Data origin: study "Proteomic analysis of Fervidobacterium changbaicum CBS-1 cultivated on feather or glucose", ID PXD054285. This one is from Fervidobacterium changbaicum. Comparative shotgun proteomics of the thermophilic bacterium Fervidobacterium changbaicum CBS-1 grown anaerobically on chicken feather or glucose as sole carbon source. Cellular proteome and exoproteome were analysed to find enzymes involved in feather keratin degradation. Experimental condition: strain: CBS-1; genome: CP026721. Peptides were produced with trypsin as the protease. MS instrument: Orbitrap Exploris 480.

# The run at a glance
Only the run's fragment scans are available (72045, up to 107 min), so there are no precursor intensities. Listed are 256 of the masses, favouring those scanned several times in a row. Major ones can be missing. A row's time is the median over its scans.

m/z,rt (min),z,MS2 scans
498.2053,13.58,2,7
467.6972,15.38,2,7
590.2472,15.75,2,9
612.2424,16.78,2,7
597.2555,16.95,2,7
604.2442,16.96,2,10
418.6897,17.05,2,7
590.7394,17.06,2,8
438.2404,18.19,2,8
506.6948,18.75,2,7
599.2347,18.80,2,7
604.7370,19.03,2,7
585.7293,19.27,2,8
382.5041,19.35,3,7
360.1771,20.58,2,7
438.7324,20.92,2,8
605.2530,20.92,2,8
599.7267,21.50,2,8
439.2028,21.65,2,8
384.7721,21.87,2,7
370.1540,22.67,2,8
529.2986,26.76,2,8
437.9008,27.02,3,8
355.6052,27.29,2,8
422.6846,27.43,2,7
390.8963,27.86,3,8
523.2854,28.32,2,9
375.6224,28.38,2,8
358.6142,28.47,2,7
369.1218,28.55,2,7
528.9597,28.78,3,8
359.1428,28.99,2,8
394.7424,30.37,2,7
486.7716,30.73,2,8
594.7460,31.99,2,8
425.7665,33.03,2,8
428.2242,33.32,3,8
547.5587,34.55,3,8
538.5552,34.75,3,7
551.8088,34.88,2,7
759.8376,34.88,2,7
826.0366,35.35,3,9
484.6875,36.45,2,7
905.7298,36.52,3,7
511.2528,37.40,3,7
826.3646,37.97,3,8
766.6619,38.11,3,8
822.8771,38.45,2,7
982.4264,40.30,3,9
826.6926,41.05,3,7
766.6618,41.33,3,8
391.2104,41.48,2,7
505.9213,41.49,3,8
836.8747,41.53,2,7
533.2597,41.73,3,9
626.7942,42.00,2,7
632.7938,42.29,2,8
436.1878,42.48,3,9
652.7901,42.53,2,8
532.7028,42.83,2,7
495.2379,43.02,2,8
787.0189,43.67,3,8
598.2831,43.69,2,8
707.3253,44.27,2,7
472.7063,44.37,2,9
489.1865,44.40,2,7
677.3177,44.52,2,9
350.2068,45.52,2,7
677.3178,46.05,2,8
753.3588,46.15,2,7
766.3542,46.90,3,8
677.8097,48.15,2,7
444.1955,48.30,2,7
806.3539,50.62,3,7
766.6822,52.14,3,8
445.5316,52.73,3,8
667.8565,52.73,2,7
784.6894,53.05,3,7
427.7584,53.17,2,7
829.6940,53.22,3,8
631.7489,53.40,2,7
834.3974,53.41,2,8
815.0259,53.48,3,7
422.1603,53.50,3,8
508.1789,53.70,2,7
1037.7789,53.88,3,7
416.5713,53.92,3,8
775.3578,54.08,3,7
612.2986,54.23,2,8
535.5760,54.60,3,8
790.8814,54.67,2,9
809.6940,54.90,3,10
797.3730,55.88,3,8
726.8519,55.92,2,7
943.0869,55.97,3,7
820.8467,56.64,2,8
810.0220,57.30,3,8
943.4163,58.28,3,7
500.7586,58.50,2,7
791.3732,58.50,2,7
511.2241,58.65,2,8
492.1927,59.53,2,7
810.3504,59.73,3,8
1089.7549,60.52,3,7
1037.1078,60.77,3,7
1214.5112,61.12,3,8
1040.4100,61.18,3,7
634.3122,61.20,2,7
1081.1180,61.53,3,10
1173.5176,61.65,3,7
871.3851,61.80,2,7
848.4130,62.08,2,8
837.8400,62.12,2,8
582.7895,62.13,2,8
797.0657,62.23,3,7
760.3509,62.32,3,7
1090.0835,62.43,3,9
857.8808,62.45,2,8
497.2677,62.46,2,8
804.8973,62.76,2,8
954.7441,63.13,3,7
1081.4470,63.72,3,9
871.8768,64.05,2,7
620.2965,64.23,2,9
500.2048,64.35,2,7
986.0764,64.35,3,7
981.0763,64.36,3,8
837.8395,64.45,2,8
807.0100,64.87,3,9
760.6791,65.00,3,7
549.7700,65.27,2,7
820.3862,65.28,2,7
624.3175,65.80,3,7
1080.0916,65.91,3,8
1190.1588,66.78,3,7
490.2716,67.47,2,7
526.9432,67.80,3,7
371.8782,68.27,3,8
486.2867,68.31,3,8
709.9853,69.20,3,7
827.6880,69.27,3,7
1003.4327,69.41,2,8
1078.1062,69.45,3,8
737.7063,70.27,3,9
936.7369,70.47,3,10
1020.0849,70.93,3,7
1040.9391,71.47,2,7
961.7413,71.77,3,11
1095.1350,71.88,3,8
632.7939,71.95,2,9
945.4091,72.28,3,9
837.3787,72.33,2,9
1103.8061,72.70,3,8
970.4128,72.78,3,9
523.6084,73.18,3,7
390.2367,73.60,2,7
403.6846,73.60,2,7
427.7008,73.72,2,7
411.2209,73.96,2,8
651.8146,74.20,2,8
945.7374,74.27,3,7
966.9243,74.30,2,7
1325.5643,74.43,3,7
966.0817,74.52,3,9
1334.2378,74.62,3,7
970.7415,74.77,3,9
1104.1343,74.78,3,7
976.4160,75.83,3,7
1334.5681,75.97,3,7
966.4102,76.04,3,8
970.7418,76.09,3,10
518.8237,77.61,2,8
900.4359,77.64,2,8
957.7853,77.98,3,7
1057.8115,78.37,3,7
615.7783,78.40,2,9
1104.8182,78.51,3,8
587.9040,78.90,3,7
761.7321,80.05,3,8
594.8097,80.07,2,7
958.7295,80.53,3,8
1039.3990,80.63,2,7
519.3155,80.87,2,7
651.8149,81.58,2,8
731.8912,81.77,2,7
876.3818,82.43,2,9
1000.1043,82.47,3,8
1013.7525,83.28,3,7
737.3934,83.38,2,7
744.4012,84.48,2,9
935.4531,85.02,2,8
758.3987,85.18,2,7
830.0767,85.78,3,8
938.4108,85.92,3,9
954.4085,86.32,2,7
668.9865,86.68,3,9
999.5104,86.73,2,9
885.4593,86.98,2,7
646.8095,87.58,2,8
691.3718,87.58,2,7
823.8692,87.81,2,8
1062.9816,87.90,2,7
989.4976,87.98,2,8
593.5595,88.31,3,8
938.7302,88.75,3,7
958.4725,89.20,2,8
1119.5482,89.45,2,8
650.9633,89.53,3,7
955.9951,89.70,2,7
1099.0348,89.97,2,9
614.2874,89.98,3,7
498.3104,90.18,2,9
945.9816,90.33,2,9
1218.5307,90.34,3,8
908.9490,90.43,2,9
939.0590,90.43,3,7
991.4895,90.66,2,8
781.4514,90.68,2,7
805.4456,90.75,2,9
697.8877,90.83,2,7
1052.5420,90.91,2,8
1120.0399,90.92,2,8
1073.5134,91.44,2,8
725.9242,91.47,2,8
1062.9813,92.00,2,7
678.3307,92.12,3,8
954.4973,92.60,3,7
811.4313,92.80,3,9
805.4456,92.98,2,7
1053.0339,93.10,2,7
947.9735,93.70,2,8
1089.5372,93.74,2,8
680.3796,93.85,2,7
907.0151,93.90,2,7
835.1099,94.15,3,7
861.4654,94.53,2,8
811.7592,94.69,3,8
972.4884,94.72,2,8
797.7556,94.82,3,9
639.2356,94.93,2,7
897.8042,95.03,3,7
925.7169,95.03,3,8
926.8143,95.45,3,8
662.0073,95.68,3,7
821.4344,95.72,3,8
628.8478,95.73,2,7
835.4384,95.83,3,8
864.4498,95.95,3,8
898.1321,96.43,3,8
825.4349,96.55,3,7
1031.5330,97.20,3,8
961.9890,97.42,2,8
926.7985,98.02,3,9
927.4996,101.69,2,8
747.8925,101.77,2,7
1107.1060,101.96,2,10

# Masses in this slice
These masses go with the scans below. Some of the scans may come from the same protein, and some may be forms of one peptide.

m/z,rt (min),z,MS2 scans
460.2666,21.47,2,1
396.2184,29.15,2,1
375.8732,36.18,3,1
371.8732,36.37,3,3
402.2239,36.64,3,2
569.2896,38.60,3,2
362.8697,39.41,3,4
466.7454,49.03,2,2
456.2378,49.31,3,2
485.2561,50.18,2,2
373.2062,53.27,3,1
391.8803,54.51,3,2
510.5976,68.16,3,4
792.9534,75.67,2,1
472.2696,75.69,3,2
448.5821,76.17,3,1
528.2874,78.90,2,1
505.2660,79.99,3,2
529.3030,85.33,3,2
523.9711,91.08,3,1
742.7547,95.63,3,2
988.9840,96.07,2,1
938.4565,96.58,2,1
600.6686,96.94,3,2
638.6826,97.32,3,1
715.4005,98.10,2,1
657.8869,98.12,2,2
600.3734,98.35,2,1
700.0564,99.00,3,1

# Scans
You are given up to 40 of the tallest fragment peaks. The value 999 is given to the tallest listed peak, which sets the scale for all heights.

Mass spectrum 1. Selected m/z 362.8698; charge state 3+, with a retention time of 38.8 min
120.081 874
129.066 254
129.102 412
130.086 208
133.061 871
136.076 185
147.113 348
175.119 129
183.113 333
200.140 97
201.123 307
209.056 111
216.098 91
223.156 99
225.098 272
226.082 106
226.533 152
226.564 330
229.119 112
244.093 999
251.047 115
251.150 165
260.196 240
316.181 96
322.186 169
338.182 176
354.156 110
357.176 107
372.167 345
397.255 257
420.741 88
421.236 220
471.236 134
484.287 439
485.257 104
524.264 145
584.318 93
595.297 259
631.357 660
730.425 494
Interpretation: IDQVFSHIK
Estimated confidence: very strong
Alternatives: none close
Peak identities:
120.081 874 F immonium
129.066 254 none
129.102 412 y1-H2O
130.086 208 y1-NH3
133.061 871 none
136.076 185 none
147.113 348 y1
175.119 129 none
183.113 333 none
200.140 97 none
201.123 307 a2
209.056 111 none
216.098 91 internal-DQ-CO
223.156 99 internal-HI-CO
225.098 272 internal-SH
226.082 106 none
226.533 152 none
226.564 330 none
229.119 112 b2
244.093 999 internal-DQ
251.047 115 none
251.150 165 internal-HI
260.196 240 y2
316.181 96 y5^2+
322.186 169 none
338.182 176 internal-SHI
354.156 110 internal-FSH-H2O
357.176 107 b3
372.167 345 internal-FSH
397.255 257 y3
420.741 88 y7-H2O^2+
421.236 220 y7-NH3^2+
471.236 134 internal-VFSH
484.287 439 y4
485.257 104 none
524.264 145 none
584.318 93 none
595.297 259 none
631.357 660 y5
730.425 494 y6

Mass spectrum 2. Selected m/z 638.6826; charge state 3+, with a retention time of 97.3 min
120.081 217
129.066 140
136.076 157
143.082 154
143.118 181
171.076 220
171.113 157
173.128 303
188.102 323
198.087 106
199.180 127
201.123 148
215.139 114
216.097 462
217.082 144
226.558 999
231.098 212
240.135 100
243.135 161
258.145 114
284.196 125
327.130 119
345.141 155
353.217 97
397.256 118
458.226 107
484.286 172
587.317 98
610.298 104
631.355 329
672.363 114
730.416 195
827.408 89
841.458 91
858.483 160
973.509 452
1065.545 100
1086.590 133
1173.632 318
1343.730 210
Relative to scan 1, the neutral mass is about 827.44 Da heavier. The peaks in common include that scan's y3, y4, y5 and y6.
Interpretation: NTELIGLSIDQVFSHIK
Estimated confidence: very strong
Alternatives: none close
Peak identities:
120.081 217 F immonium
129.066 140 none
136.076 157 none
143.082 154 none
143.118 181 internal-IG-CO
171.076 220 none
171.113 157 internal-IG
173.128 303 internal-LS-CO
188.102 323 a2
198.087 106 b2-H2O
199.180 127 none
201.123 148 internal-LS
215.139 114 internal-EL-CO
216.097 462 b2
217.082 144 none
226.558 999 none
231.098 212 internal-TE
240.135 100 internal-GLS-H2O
243.135 161 internal-EL
258.145 114 internal-GLS
284.196 125 internal-LIG
327.130 119 b3-H2O
345.141 155 b3
353.217 97 none
397.256 118 y3
458.226 107 b4
484.286 172 y4
587.317 98 y10^2+
610.298 104 none
631.355 329 y5
672.363 114 y12^2+
730.416 195 y6
827.408 89 none
841.458 91 y7-NH3
858.483 160 y7
973.509 452 y8
1065.545 100 none
1086.590 133 y9
1173.632 318 y10
1343.730 210 y12

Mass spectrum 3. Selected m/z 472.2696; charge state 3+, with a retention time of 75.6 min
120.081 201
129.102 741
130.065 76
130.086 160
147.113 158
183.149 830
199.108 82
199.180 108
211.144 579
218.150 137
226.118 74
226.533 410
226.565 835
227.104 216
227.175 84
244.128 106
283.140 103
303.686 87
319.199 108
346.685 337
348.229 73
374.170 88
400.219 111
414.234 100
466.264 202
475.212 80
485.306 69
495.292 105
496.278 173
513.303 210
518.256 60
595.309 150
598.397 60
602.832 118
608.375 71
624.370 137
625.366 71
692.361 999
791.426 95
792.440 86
Interpretation: PLIGDKVPEFTAK
Estimated confidence: very strong
Alternatives: none close
Peak identities:
120.081 201 F immonium
129.102 741 y1-H2O
130.065 76 none
130.086 160 y1-NH3
147.113 158 y1
183.149 830 a2
199.108 82 internal-PE-CO
199.180 108 internal-LI-CO
211.144 579 b2
218.150 137 y2
226.118 74 none
226.533 410 none
226.565 835 none
227.104 216 internal-PE
227.175 84 internal-LI
244.128 106 internal-DK
283.140 103 none
303.686 87 b6-H2O^2+
319.199 108 y3
346.685 337 y6^2+
348.229 73 none
374.170 88 internal-PEF
400.219 111 internal-GDKV
414.234 100 internal-IGDK
466.264 202 y4
475.212 80 none
485.306 69 none
495.292 105 none
496.278 173 b5
513.303 210 none
518.256 60 none
595.309 150 y5
598.397 60 none
602.832 118 y11^2+
608.375 71 none
624.370 137 b6
625.366 71 none
692.361 999 y6
791.426 95 y7
792.440 86 none

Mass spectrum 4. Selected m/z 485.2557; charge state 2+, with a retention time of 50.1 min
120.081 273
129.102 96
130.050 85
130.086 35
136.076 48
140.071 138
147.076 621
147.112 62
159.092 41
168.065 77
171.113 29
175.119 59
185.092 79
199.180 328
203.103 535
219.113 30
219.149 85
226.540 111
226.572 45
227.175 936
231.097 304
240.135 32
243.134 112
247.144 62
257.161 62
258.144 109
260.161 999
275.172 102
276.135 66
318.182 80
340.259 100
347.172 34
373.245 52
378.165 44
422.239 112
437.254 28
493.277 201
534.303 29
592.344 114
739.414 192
Interpretation: TEFVAFQK
Estimated confidence: very strong
Alternatives: none close
Peak identities:
120.081 273 F immonium
129.102 96 y1-H2O
130.050 85 none
130.086 35 y1-NH3
136.076 48 none
140.071 138 none
147.076 621 none
147.112 62 y1
159.092 41 none
168.065 77 none
171.113 29 none
175.119 59 none
185.092 79 none
199.180 328 none
203.103 535 a2
219.113 30 none
219.149 85 none
226.540 111 none
226.572 45 none
227.175 936 none
231.097 304 b2
240.135 32 none
243.134 112 none
247.144 62 y4^2+
257.161 62 y2-H2O
258.144 109 y2-NH3
260.161 999 none
275.172 102 y2
276.135 66 none
318.182 80 internal-FVA
340.259 100 none
347.172 34 internal-AFQ
373.245 52 none
378.165 44 b3
422.239 112 y3
437.254 28 none
493.277 201 y4
534.303 29 none
592.344 114 y5
739.414 192 y6

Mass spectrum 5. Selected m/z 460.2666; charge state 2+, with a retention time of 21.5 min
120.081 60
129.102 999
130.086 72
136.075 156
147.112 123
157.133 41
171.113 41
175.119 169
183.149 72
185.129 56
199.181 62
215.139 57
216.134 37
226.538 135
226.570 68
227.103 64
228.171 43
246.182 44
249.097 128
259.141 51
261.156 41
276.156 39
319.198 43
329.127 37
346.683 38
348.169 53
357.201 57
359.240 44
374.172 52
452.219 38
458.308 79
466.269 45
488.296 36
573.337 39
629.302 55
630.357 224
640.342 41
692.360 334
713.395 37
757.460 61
Relative to scan 3, this peptide measures about 495.27 Da lighter. The peaks in common include scan 3's y1, y3, y4, y6 and y6^2+.
Interpretation: KVPEFTAK
Estimated confidence: very strong
Alternatives: none close
Peak identities:
120.081 60 F immonium
129.102 999 y1-H2O
130.086 72 y1-NH3
136.075 156 none
147.112 123 y1
157.133 41 none
171.113 41 none
175.119 169 none
183.149 72 none
185.129 56 none
199.181 62 none
215.139 57 none
216.134 37 none
226.538 135 none
226.570 68 none
227.103 64 none
228.171 43 b2
246.182 44 none
249.097 128 none
259.141 51 none
261.156 41 none
276.156 39 none
319.198 43 y3
329.127 37 none
346.683 38 y6^2+
348.169 53 none
357.201 57 none
359.240 44 none
374.172 52 none
452.219 38 none
458.308 79 none
466.269 45 y4
488.296 36 none
573.337 39 none
629.302 55 none
630.357 224 none
640.342 41 none
692.360 334 y6
713.395 37 none
757.460 61 none

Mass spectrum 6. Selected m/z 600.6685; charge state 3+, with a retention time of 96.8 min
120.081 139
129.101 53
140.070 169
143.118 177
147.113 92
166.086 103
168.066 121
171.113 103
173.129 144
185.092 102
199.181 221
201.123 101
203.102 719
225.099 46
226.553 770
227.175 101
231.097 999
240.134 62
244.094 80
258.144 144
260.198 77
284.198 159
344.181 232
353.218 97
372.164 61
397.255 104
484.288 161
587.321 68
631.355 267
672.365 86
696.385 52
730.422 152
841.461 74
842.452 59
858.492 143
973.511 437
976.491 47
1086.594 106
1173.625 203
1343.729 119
Against scan 2, the neutral mass is about 114.04 Da lighter. The peaks in common include scan 2's y6, y7, y8, y9, y10, y10^2+, y12 and y12^2+. Moved by the same mass: that scan's b3 to 231.10 (b2 here), b4 to 344.18 (b3 here).
Interpretation: TELIGLSIDQVFSHIK
Estimated confidence: very strong
Alternatives: none close
Peak identities:
120.081 139 F immonium
129.101 53 y1-H2O
140.070 169 none
143.118 177 internal-IG-CO
147.113 92 y1
166.086 103 none
168.066 121 none
171.113 103 internal-IG
173.129 144 internal-LS-CO
185.092 102 none
199.181 221 internal-LI-CO
201.123 101 internal-LS
203.102 719 a2
225.099 46 internal-SH
226.553 770 none
227.175 101 internal-LI
231.097 999 b2
240.134 62 internal-GLS-H2O
244.094 80 internal-DQ
258.144 144 internal-GLS
260.198 77 y2
284.198 159 internal-LIG
344.181 232 b3
353.218 97 none
372.164 61 internal-FSH
397.255 104 y3
484.288 161 y4
587.321 68 y10^2+
631.355 267 y5
672.365 86 y12^2+
696.385 52 b7-H2O
730.422 152 y6
841.461 74 y7-NH3
842.452 59 none
858.492 143 y7
973.511 437 y8
976.491 47 none
1086.594 106 y9
1173.625 203 y10
1343.729 119 y12

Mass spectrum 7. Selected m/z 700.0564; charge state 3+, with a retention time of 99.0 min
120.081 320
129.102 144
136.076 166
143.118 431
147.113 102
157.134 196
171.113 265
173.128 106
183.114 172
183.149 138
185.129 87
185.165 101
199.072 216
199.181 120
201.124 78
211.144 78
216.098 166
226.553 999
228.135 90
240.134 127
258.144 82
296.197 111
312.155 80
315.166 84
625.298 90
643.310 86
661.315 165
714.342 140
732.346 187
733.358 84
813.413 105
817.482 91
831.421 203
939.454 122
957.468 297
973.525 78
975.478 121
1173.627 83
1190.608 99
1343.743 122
Relative to scan 2, this peptide measures about 184.12 Da heavier. The peaks in common include scan 2's y8, y10 and y12.
Interpretation: ALNTELIGLSIDQVFSHIK
Estimated confidence: strong
Alternatives: none close
Peak identities:
120.081 320 F immonium
129.102 144 y1-H2O
136.076 166 none
143.118 431 none
147.113 102 y1
157.134 196 a2
171.113 265 none
173.128 106 none
183.114 172 none
183.149 138 none
185.129 87 b2
185.165 101 none
199.072 216 none
199.181 120 none
201.124 78 none
211.144 78 none
216.098 166 none
226.553 999 none
228.135 90 none
240.134 127 none
258.144 82 none
296.197 111 none
312.155 80 none
315.166 84 none
625.298 90 none
643.310 86 none
661.315 165 none
714.342 140 none
732.346 187 none
733.358 84 none
813.413 105 none
817.482 91 none
831.421 203 none
939.454 122 none
957.468 297 none
973.525 78 y8
975.478 121 none
1173.627 83 y10
1190.608 99 none
1343.743 122 y12

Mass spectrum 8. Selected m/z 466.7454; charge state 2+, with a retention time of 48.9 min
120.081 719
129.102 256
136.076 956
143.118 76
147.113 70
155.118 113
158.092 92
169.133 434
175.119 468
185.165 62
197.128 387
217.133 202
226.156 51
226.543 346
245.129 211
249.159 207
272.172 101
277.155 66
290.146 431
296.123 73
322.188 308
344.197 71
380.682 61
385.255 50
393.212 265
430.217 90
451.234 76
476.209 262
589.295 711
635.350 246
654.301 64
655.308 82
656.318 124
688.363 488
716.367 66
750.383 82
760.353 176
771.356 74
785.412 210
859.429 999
Interpretation: FPVIADDR
Estimated confidence: very strong
Alternatives: none close
Peak identities:
120.081 719 F immonium
129.102 256 none
136.076 956 none
143.118 76 none
147.113 70 none
155.118 113 none
158.092 92 y1-NH3
169.133 434 internal-PV-CO
175.119 468 y1
185.165 62 none
197.128 387 internal-PV
217.133 202 a2
226.156 51 none
226.543 346 none
245.129 211 b2
249.159 207 none
272.172 101 none
277.155 66 none
290.146 431 y2
296.123 73 none
322.188 308 none
344.197 71 b3
380.682 61 none
385.255 50 none
393.212 265 y7^2+
430.217 90 none
451.234 76 none
476.209 262 y4
589.295 711 y5
635.350 246 none
654.301 64 none
655.308 82 none
656.318 124 none
688.363 488 y6
716.367 66 none
750.383 82 none
760.353 176 none
771.356 74 none
785.412 210 y7
859.429 999 none

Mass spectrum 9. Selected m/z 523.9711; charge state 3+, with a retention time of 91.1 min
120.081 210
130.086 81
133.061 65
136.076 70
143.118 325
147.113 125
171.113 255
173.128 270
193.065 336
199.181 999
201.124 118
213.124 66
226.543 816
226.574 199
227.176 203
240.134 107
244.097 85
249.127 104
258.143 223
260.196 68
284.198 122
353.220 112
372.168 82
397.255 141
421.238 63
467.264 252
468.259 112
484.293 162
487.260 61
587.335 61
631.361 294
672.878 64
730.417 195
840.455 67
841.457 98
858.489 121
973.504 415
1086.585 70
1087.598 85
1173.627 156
Against scan 6, the neutral mass is about 230.09 Da lighter. The peaks in common include scan 6's y3, y4, y5, y6, y7, y8, y9 and y10.
Interpretation: LIGLSIDQVFSHIK
Estimated confidence: very strong
Alternatives: none close
Peak identities:
120.081 210 F immonium
130.086 81 y1-NH3
133.061 65 none
136.076 70 none
143.118 325 internal-IG-CO
147.113 125 y1
171.113 255 internal-IG
173.128 270 internal-LS-CO
193.065 336 none
199.181 999 a2
201.124 118 internal-LS
213.124 66 none
226.543 816 none
226.574 199 none
227.176 203 b2
240.134 107 internal-GLS-H2O
244.097 85 none
249.127 104 none
258.143 223 internal-GLS
260.196 68 y2
284.198 122 b3
353.220 112 none
372.168 82 internal-FSH
397.255 141 y3
421.238 63 y7-NH3^2+
467.264 252 y4-NH3
468.259 112 none
484.293 162 y4
487.260 61 y8^2+
587.335 61 none
631.361 294 y5
672.878 64 none
730.417 195 y6
840.455 67 none
841.457 98 y7-NH3
858.489 121 y7
973.504 415 y8
1086.585 70 y9
1087.598 85 y9 M+1
1173.627 156 y10

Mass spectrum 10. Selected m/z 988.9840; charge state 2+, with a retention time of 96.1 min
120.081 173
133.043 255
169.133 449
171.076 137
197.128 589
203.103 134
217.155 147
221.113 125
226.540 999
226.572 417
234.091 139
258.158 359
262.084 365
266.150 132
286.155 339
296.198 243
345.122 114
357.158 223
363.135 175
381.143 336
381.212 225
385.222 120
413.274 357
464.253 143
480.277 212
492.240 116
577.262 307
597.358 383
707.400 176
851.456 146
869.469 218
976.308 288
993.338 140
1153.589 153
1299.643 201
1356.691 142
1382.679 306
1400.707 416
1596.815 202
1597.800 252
Interpretation: WVVLFSHPADFTPVC(+57.02)TT
Estimated confidence: strong
Alternatives: none close
Peak identities:
120.081 173 F immonium
133.043 255 C(cam) immonium
169.133 449 none
171.076 137 none
197.128 589 none
203.103 134 y2-H2O
217.155 147 none
221.113 125 y2
226.540 999 none
226.572 417 none
234.091 139 none
258.158 359 a2
262.084 365 none
266.150 132 none
286.155 339 b2
296.198 243 none
345.122 114 none
357.158 223 internal-PVC(+57.02)
363.135 175 y3-H2O
381.143 336 y3
381.212 225 none
385.222 120 b3
413.274 357 none
464.253 143 none
480.277 212 none
492.240 116 none
577.262 307 y5
597.358 383 none
707.400 176 none
851.456 146 b7-H2O
869.469 218 b7
976.308 288 none
993.338 140 none
1153.589 153 none
1299.643 201 b11
1356.691 142 none
1382.679 306 b12-H2O
1400.707 416 b12
1596.815 202 b14
1597.800 252 none

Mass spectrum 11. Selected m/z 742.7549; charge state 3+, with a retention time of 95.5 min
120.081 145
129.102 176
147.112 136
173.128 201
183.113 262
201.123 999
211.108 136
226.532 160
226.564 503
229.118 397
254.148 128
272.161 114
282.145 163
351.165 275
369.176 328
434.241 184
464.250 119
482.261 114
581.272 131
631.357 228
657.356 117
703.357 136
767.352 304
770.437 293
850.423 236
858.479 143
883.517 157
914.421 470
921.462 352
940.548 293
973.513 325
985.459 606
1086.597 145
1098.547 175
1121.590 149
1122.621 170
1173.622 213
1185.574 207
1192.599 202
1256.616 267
Against scan 7, the neutral mass is about 128.10 Da heavier. The peaks in common include that scan's y1, y8 and y10.
Interpretation: KALNTELIGLSIDQVFSHIK
Estimated confidence: very strong
Alternatives: none close
Peak identities:
120.081 145 F immonium
129.102 176 y1-H2O
147.112 136 y1
173.128 201 none
183.113 262 b2-NH3
201.123 999 none
211.108 136 none
226.532 160 none
226.564 503 none
229.118 397 none
254.148 128 none
272.161 114 none
282.145 163 none
351.165 275 none
369.176 328 none
434.241 184 none
464.250 119 none
482.261 114 none
581.272 131 none
631.357 228 y5
657.356 117 b6
703.357 136 none
767.352 304 none
770.437 293 b7
850.423 236 none
858.479 143 y7
883.517 157 b8
914.421 470 none
921.462 352 none
940.548 293 b9
973.513 325 y8
985.459 606 none
1086.597 145 y9
1098.547 175 none
1121.590 149 none
1122.621 170 none
1173.622 213 y10
1185.574 207 none
1192.599 202 none
1256.616 267 none

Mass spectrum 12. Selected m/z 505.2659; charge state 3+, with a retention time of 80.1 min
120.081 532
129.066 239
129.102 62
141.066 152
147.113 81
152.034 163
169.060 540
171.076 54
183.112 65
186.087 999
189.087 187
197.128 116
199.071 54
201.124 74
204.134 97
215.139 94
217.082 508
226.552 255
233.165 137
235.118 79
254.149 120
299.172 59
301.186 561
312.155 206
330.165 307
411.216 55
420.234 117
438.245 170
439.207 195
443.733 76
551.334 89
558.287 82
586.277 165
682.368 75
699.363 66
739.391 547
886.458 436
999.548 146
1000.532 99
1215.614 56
Interpretation: GQISELFGMIHPGK
Estimated confidence: very strong
Alternatives: none close
Peak identities:
120.081 532 F immonium
129.066 239 none
129.102 62 y1-H2O
141.066 152 none
147.113 81 y1
152.034 163 none
169.060 540 b2-NH3
171.076 54 none
183.112 65 internal-IS-H2O
186.087 999 b2
189.087 187 internal-SE-CO
197.128 116 none
199.071 54 internal-SE-H2O
201.124 74 internal-IS
204.134 97 y2
215.139 94 none
217.082 508 internal-SE
226.552 255 none
233.165 137 none
235.118 79 internal-HP
254.149 120 none
299.172 59 b3
301.186 561 y3
312.155 206 internal-ISE-H2O
330.165 307 internal-ISE
411.216 55 none
420.234 117 y4-H2O
438.245 170 y4
439.207 195 none
443.733 76 y8^2+
551.334 89 y5
558.287 82 none
586.277 165 none
682.368 75 y6
699.363 66 none
739.391 547 y7
886.458 436 y8
999.548 146 y9
1000.532 99 none
1215.614 56 y11

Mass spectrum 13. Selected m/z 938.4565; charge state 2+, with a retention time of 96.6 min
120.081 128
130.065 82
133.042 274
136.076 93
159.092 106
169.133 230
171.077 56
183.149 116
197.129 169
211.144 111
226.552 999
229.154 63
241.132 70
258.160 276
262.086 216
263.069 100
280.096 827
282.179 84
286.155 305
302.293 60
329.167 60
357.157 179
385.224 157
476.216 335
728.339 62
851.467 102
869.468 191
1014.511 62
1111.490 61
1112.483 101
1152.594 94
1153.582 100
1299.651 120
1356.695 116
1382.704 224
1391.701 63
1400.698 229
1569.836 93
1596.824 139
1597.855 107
Against scan 10, this peptide measures about 101.06 Da lighter. The peaks in common include that scan's b2, b3, b7, b11, b12 and b14. Moved by the same mass: that scan's y3 to 280.10 (y2 here), y5 to 476.22 (y4 here).
Interpretation: WVVLFSHPADFTPVC(+57.02)T
Estimated confidence: strong
Alternatives: none close
Peak identities:
120.081 128 F immonium
130.065 82 none
133.042 274 C(cam) immonium
136.076 93 none
159.092 106 W immonium
169.133 230 internal-PV-CO
171.077 56 none
183.149 116 none
197.129 169 internal-PV
211.144 111 none
226.552 999 none
229.154 63 none
241.132 70 none
258.160 276 a2
262.086 216 y2-H2O
263.069 100 none
280.096 827 y2
282.179 84 none
286.155 305 b2
302.293 60 none
329.167 60 none
357.157 179 internal-PVC(+57.02)
385.224 157 b3
476.216 335 y4
728.339 62 none
851.467 102 b7-H2O
869.468 191 b7
1014.511 62 none
1111.490 61 none
1112.483 101 none
1152.594 94 b10
1153.582 100 none
1299.651 120 b11
1356.695 116 none
1382.704 224 b12-H2O
1391.701 63 none
1400.698 229 b12
1569.836 93 none
1596.824 139 b14
1597.855 107 none

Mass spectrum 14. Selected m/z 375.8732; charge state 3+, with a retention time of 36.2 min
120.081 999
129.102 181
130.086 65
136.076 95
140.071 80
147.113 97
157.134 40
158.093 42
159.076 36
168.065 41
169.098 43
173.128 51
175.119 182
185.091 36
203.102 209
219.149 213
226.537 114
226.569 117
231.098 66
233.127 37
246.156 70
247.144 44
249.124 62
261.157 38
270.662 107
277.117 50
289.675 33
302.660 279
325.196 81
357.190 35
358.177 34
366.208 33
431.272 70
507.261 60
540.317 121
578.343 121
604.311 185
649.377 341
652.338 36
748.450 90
Against scan 4, the neutral mass is about 156.10 Da heavier. Shared peaks include that scan's b2. Shifted by that mass, divided by the ion's charge: that scan's y2 to 431.27 (y3 here), y3 to 578.34 (y4 here), y4 to 649.38 (y5 here), y4^2+ to 325.20 (y5^2+ here), y5 to 748.45 (y6 here).
Interpretation: TEFVAFQKR
Estimated confidence: very strong
Alternatives: none close
Peak identities:
120.081 999 F immonium
129.102 181 none
130.086 65 none
136.076 95 none
140.071 80 none
147.113 97 none
157.134 40 none
158.093 42 y1-NH3
159.076 36 none
168.065 41 none
169.098 43 none
173.128 51 none
175.119 182 y1
185.091 36 none
203.102 209 a2
219.149 213 internal-FV-CO
226.537 114 none
226.569 117 none
231.098 66 b2
233.127 37 none
246.156 70 none
247.144 44 internal-FV
249.124 62 internal-EF-CO
261.157 38 none
270.662 107 none
277.117 50 internal-EF
289.675 33 y4^2+
302.660 279 none
325.196 81 y5^2+
357.190 35 none
358.177 34 none
366.208 33 y6-NH3^2+
431.272 70 y3
507.261 60 none
540.317 121 none
578.343 121 y4
604.311 185 none
649.377 341 y5
652.338 36 none
748.450 90 y6

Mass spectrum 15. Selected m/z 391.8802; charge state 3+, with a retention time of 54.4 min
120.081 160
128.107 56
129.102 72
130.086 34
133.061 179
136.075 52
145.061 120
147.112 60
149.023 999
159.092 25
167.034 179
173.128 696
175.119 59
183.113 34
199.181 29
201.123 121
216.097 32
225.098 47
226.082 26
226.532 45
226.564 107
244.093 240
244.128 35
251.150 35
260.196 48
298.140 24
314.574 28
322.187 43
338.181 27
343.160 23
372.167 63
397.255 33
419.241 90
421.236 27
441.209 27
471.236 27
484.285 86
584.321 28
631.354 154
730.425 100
Compared with scan 1, this peptide measures about 87.03 Da heavier. Shared peaks include that scan's y1, y2, y3, y4, y5 and y6.
Interpretation: SIDQVFSHIK
Estimated confidence: very strong
Alternatives: none close
Peak identities:
120.081 160 F immonium
128.107 56 none
129.102 72 y1-H2O
130.086 34 y1-NH3
133.061 179 none
136.075 52 none
145.061 120 none
147.112 60 y1
149.023 999 none
159.092 25 none
167.034 179 none
173.128 696 a2
175.119 59 none
183.113 34 b2-H2O
199.181 29 none
201.123 121 b2
216.097 32 none
225.098 47 none
226.082 26 none
226.532 45 none
226.564 107 none
244.093 240 none
244.128 35 none
251.150 35 none
260.196 48 y2
298.140 24 b3-H2O
314.574 28 none
322.187 43 none
338.181 27 internal-SHI
343.160 23 internal-DQV
372.167 63 internal-FSH
397.255 33 y3
419.241 90 none
421.236 27 none
441.209 27 none
471.236 27 internal-VFSH
484.285 86 y4
584.321 28 none
631.354 154 y5
730.425 100 y6

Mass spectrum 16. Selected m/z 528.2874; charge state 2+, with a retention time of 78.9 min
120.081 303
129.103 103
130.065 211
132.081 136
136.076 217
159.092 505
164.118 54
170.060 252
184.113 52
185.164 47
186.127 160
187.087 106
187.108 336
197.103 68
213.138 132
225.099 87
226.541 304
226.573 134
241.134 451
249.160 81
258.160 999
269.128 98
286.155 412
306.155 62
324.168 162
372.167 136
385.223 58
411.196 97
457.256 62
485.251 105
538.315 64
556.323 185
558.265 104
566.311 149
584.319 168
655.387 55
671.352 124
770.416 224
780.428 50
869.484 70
Against scan 13, this peptide measures about 820.34 Da lighter. Shared peaks include that scan's b2, b3 and b7.
Interpretation: WVVLFSHPA
Estimated confidence: very strong
Alternatives: none close
Peak identities:
120.081 303 F immonium
129.103 103 none
130.065 211 none
132.081 136 none
136.076 217 none
159.092 505 W immonium
164.118 54 none
170.060 252 none
184.113 52 none
185.164 47 none
186.127 160 none
187.087 106 none
187.108 336 y2
197.103 68 internal-SH-CO
213.138 132 none
225.099 87 internal-SH
226.541 304 none
226.573 134 none
241.134 451 none
249.160 81 none
258.160 999 a2
269.128 98 none
286.155 412 b2
306.155 62 y3-H2O
324.168 162 y3
372.167 136 internal-FSH
385.223 58 b3
411.196 97 y4
457.256 62 none
485.251 105 internal-LFSH
538.315 64 none
556.323 185 none
558.265 104 y5
566.311 149 none
584.319 168 none
655.387 55 none
671.352 124 y6
770.416 224 y7
780.428 50 none
869.484 70 b7

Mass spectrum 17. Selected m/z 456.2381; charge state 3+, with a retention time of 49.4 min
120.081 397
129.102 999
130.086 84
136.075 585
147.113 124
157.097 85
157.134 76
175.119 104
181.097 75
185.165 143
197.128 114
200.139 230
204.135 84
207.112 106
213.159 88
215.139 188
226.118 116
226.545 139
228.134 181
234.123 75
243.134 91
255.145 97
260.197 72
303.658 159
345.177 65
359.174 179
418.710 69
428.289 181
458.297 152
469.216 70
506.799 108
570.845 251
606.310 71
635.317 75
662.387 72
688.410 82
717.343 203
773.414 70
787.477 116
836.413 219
Interpretation: GVINFPKDYEGK
Estimated confidence: moderate
Alternatives: none close
Peak identities:
120.081 397 F immonium
129.102 999 a2
130.086 84 y1-NH3
136.075 585 Y immonium
147.113 124 y1
157.097 85 b2
157.134 76 none
175.119 104 none
181.097 75 none
185.165 143 internal-VI-CO
197.128 114 none
200.139 230 internal-IN-CO
204.135 84 y2
207.112 106 none
213.159 88 internal-VI
215.139 188 none
226.118 116 none
226.545 139 none
228.134 181 internal-IN
234.123 75 none
243.134 91 none
255.145 97 none
260.197 72 none
303.658 159 none
345.177 65 none
359.174 179 none
418.710 69 y7^2+
428.289 181 none
458.297 152 none
469.216 70 none
506.799 108 none
570.845 251 none
606.310 71 none
635.317 75 none
662.387 72 none
688.410 82 none
717.343 203 none
773.414 70 none
787.477 116 none
836.413 219 y7

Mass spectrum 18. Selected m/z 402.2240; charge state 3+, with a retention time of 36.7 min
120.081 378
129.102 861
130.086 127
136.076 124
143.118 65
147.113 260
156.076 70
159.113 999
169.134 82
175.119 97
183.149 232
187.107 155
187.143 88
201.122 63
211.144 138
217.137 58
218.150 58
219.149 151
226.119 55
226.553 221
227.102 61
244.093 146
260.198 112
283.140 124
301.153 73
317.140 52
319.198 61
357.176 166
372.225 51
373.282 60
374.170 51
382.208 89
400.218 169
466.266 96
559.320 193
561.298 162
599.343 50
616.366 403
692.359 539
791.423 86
Against scan 3, this peptide measures about 210.14 Da lighter. Recurring here: that scan's y1, y2, y3, y4, y6 and y7.
Interpretation: IGDKVPEFTAK
Estimated confidence: very strong
Alternatives: none close
Peak identities:
120.081 378 F immonium
129.102 861 y1-H2O
130.086 127 y1-NH3
136.076 124 none
143.118 65 a2
147.113 260 y1
156.076 70 none
159.113 999 none
169.134 82 none
175.119 97 none
183.149 232 none
187.107 155 none
187.143 88 none
201.122 63 y2-NH3
211.144 138 none
217.137 58 none
218.150 58 y2
219.149 151 none
226.119 55 none
226.553 221 none
227.102 61 none
244.093 146 none
260.198 112 none
283.140 124 none
301.153 73 internal-GDK
317.140 52 none
319.198 61 y3
357.176 166 none
372.225 51 none
373.282 60 none
374.170 51 internal-PEF
382.208 89 none
400.218 169 internal-GDKV
466.266 96 y4
559.320 193 none
561.298 162 none
599.343 50 none
616.366 403 none
692.359 539 y6
791.423 86 y7

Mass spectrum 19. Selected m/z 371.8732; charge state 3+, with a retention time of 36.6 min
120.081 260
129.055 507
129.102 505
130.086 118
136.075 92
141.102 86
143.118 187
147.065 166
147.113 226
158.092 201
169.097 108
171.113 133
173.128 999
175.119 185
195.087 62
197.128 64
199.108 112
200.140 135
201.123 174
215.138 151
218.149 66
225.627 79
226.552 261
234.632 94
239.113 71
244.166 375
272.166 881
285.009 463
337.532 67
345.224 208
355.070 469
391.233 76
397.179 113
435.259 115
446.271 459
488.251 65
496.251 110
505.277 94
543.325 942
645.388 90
Interpretation: TTHGVINFPK
Estimated confidence: very strong
Alternatives: none close
Peak identities:
120.081 260 F immonium
129.055 507 none
129.102 505 y1-H2O
130.086 118 y1-NH3
136.075 92 none
141.102 86 none
143.118 187 none
147.065 166 none
147.113 226 y1
158.092 201 none
169.097 108 none
171.113 133 none
173.128 999 none
175.119 185 none
195.087 62 none
197.128 64 none
199.108 112 none
200.140 135 none
201.123 174 none
215.138 151 none
218.149 66 none
225.627 79 none
226.552 261 none
234.632 94 none
239.113 71 none
244.166 375 y2
272.166 881 none
285.009 463 none
337.532 67 none
345.224 208 none
355.070 469 none
391.233 76 y3
397.179 113 b4
435.259 115 none
446.271 459 none
488.251 65 y4-NH3
496.251 110 b5
505.277 94 y4
543.325 942 none
645.388 90 none

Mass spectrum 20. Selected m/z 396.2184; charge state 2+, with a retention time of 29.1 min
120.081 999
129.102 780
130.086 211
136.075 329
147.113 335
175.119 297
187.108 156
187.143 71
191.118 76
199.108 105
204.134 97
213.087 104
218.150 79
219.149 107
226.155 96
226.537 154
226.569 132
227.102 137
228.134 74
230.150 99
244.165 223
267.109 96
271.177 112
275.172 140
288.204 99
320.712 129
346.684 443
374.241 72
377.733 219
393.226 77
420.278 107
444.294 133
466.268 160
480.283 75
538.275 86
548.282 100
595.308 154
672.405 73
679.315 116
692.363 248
Compared with scan 5, the neutral mass is about 128.10 Da lighter. Shared peaks include scan 5's y1, y4, y6 and y6^2+.
Interpretation: VPEFTAK
Estimated confidence: very strong
Alternatives: none close
Peak identities:
120.081 999 F immonium
129.102 780 y1-H2O
130.086 211 y1-NH3
136.075 329 none
147.113 335 y1
175.119 297 none
187.108 156 none
187.143 71 none
191.118 76 none
199.108 105 none
204.134 97 none
213.087 104 none
218.150 79 y2
219.149 107 none
226.155 96 none
226.537 154 none
226.569 132 none
227.102 137 none
228.134 74 none
230.150 99 none
244.165 223 none
267.109 96 none
271.177 112 none
275.172 140 none
288.204 99 none
320.712 129 none
346.684 443 y6^2+
374.241 72 none
377.733 219 none
393.226 77 none
420.278 107 none
444.294 133 none
466.268 160 y4
480.283 75 none
538.275 86 none
548.282 100 none
595.308 154 y5
672.405 73 none
679.315 116 none
692.363 248 y6

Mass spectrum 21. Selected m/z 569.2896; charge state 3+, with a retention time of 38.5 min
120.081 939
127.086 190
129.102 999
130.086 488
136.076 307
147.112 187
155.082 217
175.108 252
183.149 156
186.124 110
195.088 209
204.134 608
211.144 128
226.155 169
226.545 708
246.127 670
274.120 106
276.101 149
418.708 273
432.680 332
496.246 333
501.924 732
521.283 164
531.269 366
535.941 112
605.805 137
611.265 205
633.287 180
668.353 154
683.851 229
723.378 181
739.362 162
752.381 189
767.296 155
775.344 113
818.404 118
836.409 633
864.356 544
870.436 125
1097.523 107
Relative to scan 19, the neutral mass is about 592.25 Da heavier. Shared peaks include scan 19's b5 and y1. Shifted by that mass: that scan's y2 to 836.41 (y7 here), y4 to 1097.52 (y9 here).
Interpretation: TTHGVINFPKDYEGK
Estimated confidence: very strong
Alternatives: none close
Peak identities:
120.081 939 F immonium
127.086 190 none
129.102 999 y1-H2O
130.086 488 y1-NH3
136.076 307 Y immonium
147.112 187 y1
155.082 217 none
175.108 252 a2
183.149 156 none
186.124 110 y2-H2O
195.088 209 internal-HG
204.134 608 y2
211.144 128 none
226.155 169 internal-PK
226.545 708 none
246.127 670 none
274.120 106 none
276.101 149 none
418.708 273 y7^2+
432.680 332 none
496.246 333 b5
501.924 732 y13^3+
521.283 164 none
531.269 366 none
535.941 112 none
605.805 137 b11^2+
611.265 205 y5
633.287 180 internal-PKDYE
668.353 154 none
683.851 229 y12^2+
723.378 181 b7
739.362 162 y6
752.381 189 y13^2+
767.296 155 none
775.344 113 none
818.404 118 y7-H2O
836.409 633 y7
864.356 544 none
870.436 125 b8
1097.523 107 y9

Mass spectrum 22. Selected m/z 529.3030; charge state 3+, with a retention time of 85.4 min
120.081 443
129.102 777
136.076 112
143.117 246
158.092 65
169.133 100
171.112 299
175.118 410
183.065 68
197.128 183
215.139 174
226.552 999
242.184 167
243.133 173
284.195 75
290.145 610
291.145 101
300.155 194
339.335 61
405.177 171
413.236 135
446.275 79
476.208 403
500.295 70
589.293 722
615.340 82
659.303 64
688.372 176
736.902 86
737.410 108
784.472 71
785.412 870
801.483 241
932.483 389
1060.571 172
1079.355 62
Relative to scan 8, the neutral mass is about 653.41 Da heavier. Recurring here: scan 8's y1, y2, y4, y5, y6 and y7.
Interpretation: LGIEIKFPVIADDR
Estimated confidence: very strong
Alternatives: none close
Peak identities:
120.081 443 F immonium
129.102 777 none
136.076 112 none
143.117 246 a2
158.092 65 y1-NH3
169.133 100 internal-PV-CO
171.112 299 b2
175.118 410 y1
183.065 68 none
197.128 183 internal-PV
215.139 174 internal-IE-CO
226.552 999 none
242.184 167 internal-IK
243.133 173 internal-IE
284.195 75 b3
290.145 610 y2
291.145 101 none
300.155 194 internal-GIE
339.335 61 none
405.177 171 y3
413.236 135 b4
446.275 79 none
476.208 403 y4
500.295 70 none
589.293 722 y5
615.340 82 none
659.303 64 none
688.372 176 y6
736.902 86 y13^2+
737.410 108 y13^2+ M+1
784.472 71 none
785.412 870 y7
801.483 241 b7
932.483 389 y8
1060.571 172 y9
1079.355 62 none

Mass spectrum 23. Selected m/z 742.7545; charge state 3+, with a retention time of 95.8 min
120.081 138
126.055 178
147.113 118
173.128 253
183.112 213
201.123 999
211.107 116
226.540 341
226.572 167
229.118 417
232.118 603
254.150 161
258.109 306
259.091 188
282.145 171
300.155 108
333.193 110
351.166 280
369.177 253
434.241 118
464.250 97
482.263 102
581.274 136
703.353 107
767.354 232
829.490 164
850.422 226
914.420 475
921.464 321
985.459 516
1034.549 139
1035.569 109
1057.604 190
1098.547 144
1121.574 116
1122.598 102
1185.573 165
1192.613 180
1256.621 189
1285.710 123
Interpretation: none found

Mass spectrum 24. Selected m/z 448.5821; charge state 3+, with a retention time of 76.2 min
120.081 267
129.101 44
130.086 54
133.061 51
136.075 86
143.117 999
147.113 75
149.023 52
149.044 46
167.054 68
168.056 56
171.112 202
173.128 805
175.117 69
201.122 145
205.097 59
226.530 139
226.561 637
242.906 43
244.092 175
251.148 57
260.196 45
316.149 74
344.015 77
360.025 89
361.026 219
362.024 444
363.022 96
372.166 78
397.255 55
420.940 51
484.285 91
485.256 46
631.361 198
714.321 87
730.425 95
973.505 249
Relative to scan 15, this peptide measures about 170.11 Da heavier. Recurring here: scan 15's y1, y2, y3, y4, y5 and y6.
Interpretation: GLSIDQVFSHIK
Estimated confidence: very strong
Alternatives: none close
Peak identities:
120.081 267 F immonium
129.101 44 y1-H2O
130.086 54 y1-NH3
133.061 51 none
136.075 86 none
143.117 999 a2
147.113 75 y1
149.023 52 none
149.044 46 none
167.054 68 none
168.056 56 none
171.112 202 b2
173.128 805 none
175.117 69 none
201.122 145 none
205.097 59 none
226.530 139 none
226.561 637 none
242.906 43 none
244.092 175 none
251.148 57 none
260.196 45 y2
316.149 74 internal-SID
344.015 77 none
360.025 89 none
361.026 219 none
362.024 444 none
363.022 96 none
372.166 78 internal-FSH
397.255 55 y3
420.940 51 none
484.285 91 y4
485.256 46 none
631.361 198 y5
714.321 87 none
730.425 95 y6
973.505 249 y8

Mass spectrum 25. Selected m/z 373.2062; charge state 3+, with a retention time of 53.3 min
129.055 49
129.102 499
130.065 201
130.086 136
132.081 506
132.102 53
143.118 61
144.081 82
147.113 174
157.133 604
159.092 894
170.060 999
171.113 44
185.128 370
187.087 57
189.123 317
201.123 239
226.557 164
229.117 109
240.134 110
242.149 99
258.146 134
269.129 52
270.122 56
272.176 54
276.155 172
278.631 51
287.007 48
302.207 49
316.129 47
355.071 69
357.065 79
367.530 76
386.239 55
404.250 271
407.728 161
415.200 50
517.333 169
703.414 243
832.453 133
Interpretation: WVEWIKEK
Estimated confidence: very strong
Alternatives: none close
Peak identities:
129.055 49 none
129.102 499 y1-H2O
130.065 201 none
130.086 136 y1-NH3
132.081 506 none
132.102 53 none
143.118 61 none
144.081 82 none
147.113 174 y1
157.133 604 none
159.092 894 W immonium
170.060 999 none
171.113 44 none
185.128 370 none
187.087 57 none
189.123 317 none
201.123 239 none
226.557 164 none
229.117 109 none
240.134 110 none
242.149 99 none
258.146 134 y2-H2O
269.129 52 none
270.122 56 none
272.176 54 none
276.155 172 y2
278.631 51 none
287.007 48 none
302.207 49 none
316.129 47 none
355.071 69 none
357.065 79 none
367.530 76 p-NH3^3+
386.239 55 y3-H2O
404.250 271 y3
407.728 161 y6-H2O^2+
415.200 50 b3
517.333 169 y4
703.414 243 y5
832.453 133 y6

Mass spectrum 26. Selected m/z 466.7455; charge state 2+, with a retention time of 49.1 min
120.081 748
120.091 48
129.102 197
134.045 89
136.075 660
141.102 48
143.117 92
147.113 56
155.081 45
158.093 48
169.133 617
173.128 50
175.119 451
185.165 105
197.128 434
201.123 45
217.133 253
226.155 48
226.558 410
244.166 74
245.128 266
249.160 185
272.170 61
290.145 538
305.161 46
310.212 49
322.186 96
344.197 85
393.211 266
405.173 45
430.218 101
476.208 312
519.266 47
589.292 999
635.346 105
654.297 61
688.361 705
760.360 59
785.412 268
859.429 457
Same precursor as scan 8 and at about the same time. The peaks in common include scan 8's b3, y1, y2, y4, y5, y6, y7 and y7^2+.
Interpretation: FPVIADDR
Estimated confidence: very strong
Alternatives: none close
Peak identities:
120.081 748 F immonium
120.091 48 none
129.102 197 none
134.045 89 none
136.075 660 none
141.102 48 none
143.117 92 none
147.113 56 none
155.081 45 none
158.093 48 y1-NH3
169.133 617 internal-PV-CO
173.128 50 none
175.119 451 y1
185.165 105 none
197.128 434 internal-PV
201.123 45 none
217.133 253 a2
226.155 48 none
226.558 410 none
244.166 74 none
245.128 266 b2
249.160 185 none
272.170 61 none
290.145 538 y2
305.161 46 none
310.212 49 internal-PVI
322.186 96 none
344.197 85 b3
393.211 266 y7^2+
405.173 45 y3
430.218 101 none
476.208 312 y4
519.266 47 none
589.292 999 y5
635.346 105 none
654.297 61 none
688.361 705 y6
760.360 59 none
785.412 268 y7
859.429 457 none

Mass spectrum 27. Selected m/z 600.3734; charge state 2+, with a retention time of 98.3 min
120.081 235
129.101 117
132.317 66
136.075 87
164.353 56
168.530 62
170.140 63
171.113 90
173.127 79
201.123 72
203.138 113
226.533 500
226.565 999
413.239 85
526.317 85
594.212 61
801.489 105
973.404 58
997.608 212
Relative to scan 22, this peptide measures about 386.15 Da lighter. Recurring here: scan 22's b2, b4 and b7. Shifted by that mass: that scan's y5 to 203.14 (y2 here).
Interpretation: LGIEIKFPVIA
Estimated confidence: very strong
Alternatives: none close
Peak identities:
120.081 235 F immonium
129.101 117 none
132.317 66 none
136.075 87 none
164.353 56 none
168.530 62 none
170.140 63 none
171.113 90 b2
173.127 79 none
201.123 72 none
203.138 113 y2
226.533 500 none
226.565 999 none
413.239 85 b4
526.317 85 b5
594.212 61 none
801.489 105 b7
973.404 58 none
997.608 212 b9

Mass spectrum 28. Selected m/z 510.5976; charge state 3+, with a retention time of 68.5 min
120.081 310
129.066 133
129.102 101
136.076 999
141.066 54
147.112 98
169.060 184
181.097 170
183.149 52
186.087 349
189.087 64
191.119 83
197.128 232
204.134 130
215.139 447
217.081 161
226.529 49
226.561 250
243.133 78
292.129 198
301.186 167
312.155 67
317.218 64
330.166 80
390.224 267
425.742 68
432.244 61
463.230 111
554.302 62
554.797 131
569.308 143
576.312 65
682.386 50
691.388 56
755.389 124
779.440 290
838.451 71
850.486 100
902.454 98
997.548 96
Relative to scan 12, the neutral mass is about 16.00 Da heavier. The peaks in common include scan 12's b2, y1, y2 and y3. Moved by the same mass: scan 12's y7 to 755.39, y8 to 902.45.
Interpretation: GQISELFGM(+15.99)IHPGK
Estimated confidence: strong
Alternatives: none close
Peak identities:
120.081 310 F immonium
129.066 133 none
129.102 101 y1-H2O
136.076 999 none
141.066 54 none
147.112 98 y1
169.060 184 b2-NH3
181.097 170 none
183.149 52 none
186.087 349 b2
189.087 64 none
191.119 83 none
197.128 232 none
204.134 130 y2
215.139 447 none
217.081 161 none
226.529 49 none
226.561 250 none
243.133 78 none
292.129 198 none
301.186 167 y3
312.155 67 internal-ISE-H2O
317.218 64 none
330.166 80 internal-ISE
390.224 267 none
425.742 68 none
432.244 61 none
463.230 111 none
554.302 62 none
554.797 131 none
569.308 143 none
576.312 65 none
682.386 50 none
691.388 56 y7-CH4SO
755.389 124 y7
779.440 290 none
838.451 71 y8-CH4SO
850.486 100 none
902.454 98 y8
997.548 96 none

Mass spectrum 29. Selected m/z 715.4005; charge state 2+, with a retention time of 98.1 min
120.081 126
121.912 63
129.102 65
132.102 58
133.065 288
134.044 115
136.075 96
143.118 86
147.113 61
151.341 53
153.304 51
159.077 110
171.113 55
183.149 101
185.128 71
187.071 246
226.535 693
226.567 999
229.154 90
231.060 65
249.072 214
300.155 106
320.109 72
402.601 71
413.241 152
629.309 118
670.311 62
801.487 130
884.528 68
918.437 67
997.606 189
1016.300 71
Against scan 22, this peptide measures about 156.10 Da lighter. The peaks in common include that scan's b2, b4 and b7. Moved by the same mass: that scan's y2 to 134.04 (y1 here), y3 to 249.07 (y2 here), y4 to 320.11 (y3 here), y7 to 629.31 (y6 here).
Interpretation: LGIEIKFPVIADD
Estimated confidence: very strong
Alternatives: none close
Peak identities:
120.081 126 F immonium
121.912 63 none
129.102 65 none
132.102 58 none
133.065 288 none
134.044 115 y1
136.075 96 none
143.118 86 a2
147.113 61 none
151.341 53 none
153.304 51 none
159.077 110 none
171.113 55 b2
183.149 101 none
185.128 71 none
187.071 246 none
226.535 693 none
226.567 999 none
229.154 90 none
231.060 65 y2-H2O
249.072 214 y2
300.155 106 internal-GIE
320.109 72 y3
402.601 71 none
413.241 152 b4
629.309 118 y6
670.311 62 none
801.487 130 b7
884.528 68 none
918.437 67 none
997.606 189 b9
1016.300 71 none

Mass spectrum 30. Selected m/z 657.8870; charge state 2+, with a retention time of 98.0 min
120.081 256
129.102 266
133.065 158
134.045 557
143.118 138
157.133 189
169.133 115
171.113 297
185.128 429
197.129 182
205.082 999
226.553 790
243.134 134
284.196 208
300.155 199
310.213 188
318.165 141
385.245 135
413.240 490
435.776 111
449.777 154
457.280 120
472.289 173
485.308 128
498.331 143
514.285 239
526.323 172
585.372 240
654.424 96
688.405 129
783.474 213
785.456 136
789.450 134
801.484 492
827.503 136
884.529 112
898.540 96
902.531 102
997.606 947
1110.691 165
Compared with scan 29, this peptide measures about 115.03 Da lighter. The peaks in common include scan 29's b2, b4, b7, b9 and y1. Shifted by that mass: scan 29's y3 to 205.08 (y2 here), y6 to 514.29 (y5 here).
Interpretation: LGIEIKFPVIAD
Estimated confidence: very strong
Alternatives: none close
Peak identities:
120.081 256 F immonium
129.102 266 none
133.065 158 none
134.045 557 y1
143.118 138 a2
157.133 189 internal-IA-CO
169.133 115 internal-PV-CO
171.113 297 b2
185.128 429 internal-IA
197.129 182 internal-PV
205.082 999 y2
226.553 790 none
243.134 134 internal-IE
284.196 208 b3
300.155 199 y3-H2O
310.213 188 internal-PVI
318.165 141 y3
385.245 135 a4
413.240 490 b4
435.776 111 none
449.777 154 b8^2+
457.280 120 internal-FPVI
472.289 173 internal-KFPV
485.308 128 none
498.331 143 a5
514.285 239 y5
526.323 172 b5
585.372 240 none
654.424 96 b6
688.405 129 none
783.474 213 b7-H2O
785.456 136 none
789.450 134 y7
801.484 492 b7
827.503 136 none
884.529 112 y8-H2O
898.540 96 b8
902.531 102 y8
997.606 947 b9
1110.691 165 b10

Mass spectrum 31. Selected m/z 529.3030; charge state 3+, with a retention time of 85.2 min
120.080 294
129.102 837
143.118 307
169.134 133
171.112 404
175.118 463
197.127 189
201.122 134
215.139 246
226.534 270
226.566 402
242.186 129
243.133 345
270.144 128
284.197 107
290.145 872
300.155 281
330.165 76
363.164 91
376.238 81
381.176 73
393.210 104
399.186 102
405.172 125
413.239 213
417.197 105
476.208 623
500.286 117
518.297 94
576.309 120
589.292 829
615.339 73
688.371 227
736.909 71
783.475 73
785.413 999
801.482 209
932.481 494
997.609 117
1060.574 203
The same precursor as scan 22 and at about the same time. The peaks in common include that scan's y2, y3, y4, y5, y7, y8, y9 and y13^2+.
Interpretation: LGIEIKFPVIADDR
Estimated confidence: very strong
Alternatives: none close
Peak identities:
120.080 294 F immonium
129.102 837 none
143.118 307 a2
169.134 133 internal-PV-CO
171.112 404 b2
175.118 463 y1
197.127 189 internal-PV
201.122 134 none
215.139 246 internal-IE-CO
226.534 270 none
226.566 402 none
242.186 129 internal-IK
243.133 345 internal-IE
270.144 128 none
284.197 107 b3
290.145 872 y2
300.155 281 internal-GIE
330.165 76 none
363.164 91 none
376.238 81 none
381.176 73 none
393.210 104 y7^2+
399.186 102 none
405.172 125 y3
413.239 213 b4
417.197 105 none
476.208 623 y4
500.286 117 none
518.297 94 internal-EIKF
576.309 120 none
589.292 829 y5
615.339 73 none
688.371 227 none
736.909 71 y13^2+
783.475 73 b7-H2O
785.413 999 y7
801.482 209 b7
932.481 494 y8
997.609 117 b9
1060.574 203 y9

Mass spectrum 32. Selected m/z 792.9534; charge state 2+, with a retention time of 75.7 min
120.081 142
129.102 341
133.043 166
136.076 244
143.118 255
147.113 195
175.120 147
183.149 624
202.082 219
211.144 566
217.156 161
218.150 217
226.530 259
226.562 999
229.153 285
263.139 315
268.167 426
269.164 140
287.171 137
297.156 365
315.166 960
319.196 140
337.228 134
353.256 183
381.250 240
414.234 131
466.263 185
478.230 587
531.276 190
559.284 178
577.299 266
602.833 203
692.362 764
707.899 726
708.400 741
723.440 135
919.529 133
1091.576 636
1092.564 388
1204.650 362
Compared with scan 3, the neutral mass is about 170.11 Da heavier. Recurring here: scan 3's y1, y2, y3, y4, y6 and y11^2+. Shifted by that mass: that scan's b2 to 381.25 (b4 here).
Interpretation: GLPLIGDKVPEFTAK
Estimated confidence: very strong
Alternatives: none close
Peak identities:
120.081 142 F immonium
129.102 341 y1-H2O
133.043 166 none
136.076 244 none
143.118 255 a2
147.113 195 y1
175.120 147 none
183.149 624 none
202.082 219 none
211.144 566 none
217.156 161 none
218.150 217 y2
226.530 259 none
226.562 999 none
229.153 285 none
263.139 315 none
268.167 426 b3
269.164 140 none
287.171 137 none
297.156 365 none
315.166 960 none
319.196 140 y3
337.228 134 none
353.256 183 a4
381.250 240 b4
414.234 131 internal-IGDK
466.263 185 y4
478.230 587 none
531.276 190 none
559.284 178 none
577.299 266 y5-H2O
602.833 203 y11^2+
692.362 764 y6
707.899 726 y13^2+
708.400 741 y13^2+ M+1
723.440 135 none
919.529 133 y8
1091.576 636 y10
1092.564 388 none
1204.650 362 y11

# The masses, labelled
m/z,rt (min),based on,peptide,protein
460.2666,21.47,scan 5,KVPEFTAK,Peroxiredoxin (A0AAE5XBZ0)
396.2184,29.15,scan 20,VPEFTAK,Peroxiredoxin (A0AAE5XBZ0)
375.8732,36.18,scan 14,TEFVAFQKR,Peroxiredoxin (A0AAE5XBZ0)
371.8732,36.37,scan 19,TTHGVINFPK,Peroxiredoxin (A0AAE5XBZ0)
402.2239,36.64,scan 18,IGDKVPEFTAK,Peroxiredoxin (A0AAE5XBZ0)
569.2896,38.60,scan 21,TTHGVINFPKDYEGK,Peroxiredoxin (A0AAE5XBZ0)
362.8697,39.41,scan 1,IDQVFSHIK,Peroxiredoxin (A0AAE5XBZ0)
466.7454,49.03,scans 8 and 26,FPVIADDR,Peroxiredoxin (A0AAE5XBZ0)
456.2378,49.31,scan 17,GVINFPKDYEGK (uncertain),"Peroxiredoxin (A0AAE5XBZ0), if the peptide is right"
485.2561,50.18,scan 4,TEFVAFQK,Peroxiredoxin (A0AAE5XBZ0)
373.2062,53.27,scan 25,WVEWIKEK,Peroxiredoxin (A0AAE5XBZ0)
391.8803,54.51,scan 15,SIDQVFSHIK,Peroxiredoxin (A0AAE5XBZ0)
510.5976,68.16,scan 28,GQISELFGM(+15.99)IHPGK,Peroxiredoxin (A0AAE5XBZ0)
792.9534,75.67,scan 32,GLPLIGDKVPEFTAK,Peroxiredoxin (A0AAE5XBZ0)
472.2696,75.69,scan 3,PLIGDKVPEFTAK,Peroxiredoxin (A0AAE5XBZ0)
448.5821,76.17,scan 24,GLSIDQVFSHIK,Peroxiredoxin (A0AAE5XBZ0)
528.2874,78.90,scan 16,WVVLFSHPA,Peroxiredoxin (A0AAE5XBZ0)
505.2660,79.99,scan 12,GQISELFGMIHPGK,Peroxiredoxin (A0AAE5XBZ0)
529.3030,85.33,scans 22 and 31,LGIEIKFPVIADDR,Peroxiredoxin (A0AAE5XBZ0)
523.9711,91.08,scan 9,LIGLSIDQVFSHIK,Peroxiredoxin (A0AAE5XBZ0)
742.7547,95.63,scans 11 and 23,KALNTELIGLSIDQVFSHIK,Peroxiredoxin (A0AAE5XBZ0)
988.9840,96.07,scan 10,WVVLFSHPADFTPVC(+57.02)TT,Peroxiredoxin (A0AAE5XBZ0)
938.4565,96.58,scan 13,WVVLFSHPADFTPVC(+57.02)T,Peroxiredoxin (A0AAE5XBZ0)
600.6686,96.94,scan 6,TELIGLSIDQVFSHIK,Peroxiredoxin (A0AAE5XBZ0)
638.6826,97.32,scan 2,NTELIGLSIDQVFSHIK,Peroxiredoxin (A0AAE5XBZ0)
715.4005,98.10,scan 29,LGIEIKFPVIADD,Peroxiredoxin (A0AAE5XBZ0)
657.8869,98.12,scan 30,LGIEIKFPVIAD,Peroxiredoxin (A0AAE5XBZ0)
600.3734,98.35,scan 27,LGIEIKFPVIA,Peroxiredoxin (A0AAE5XBZ0)
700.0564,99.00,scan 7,ALNTELIGLSIDQVFSHIK,Peroxiredoxin (A0AAE5XBZ0)

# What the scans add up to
- Scans 1, 2, 3, 4, 5, 6, 7, 8, 9, 10, 11, 12, 13, 14, 15, 16, 18, 19, 20, 21, 22, 24, 25, 26, 27, 28, 29, 30, 31 and 32: 27 peptides of Peroxiredoxin (CBS1_06530, A0AAE5XBZ0). These scans cover residues 2-56 and 61-116 of its 212 residues. Scan 17 may belong here too.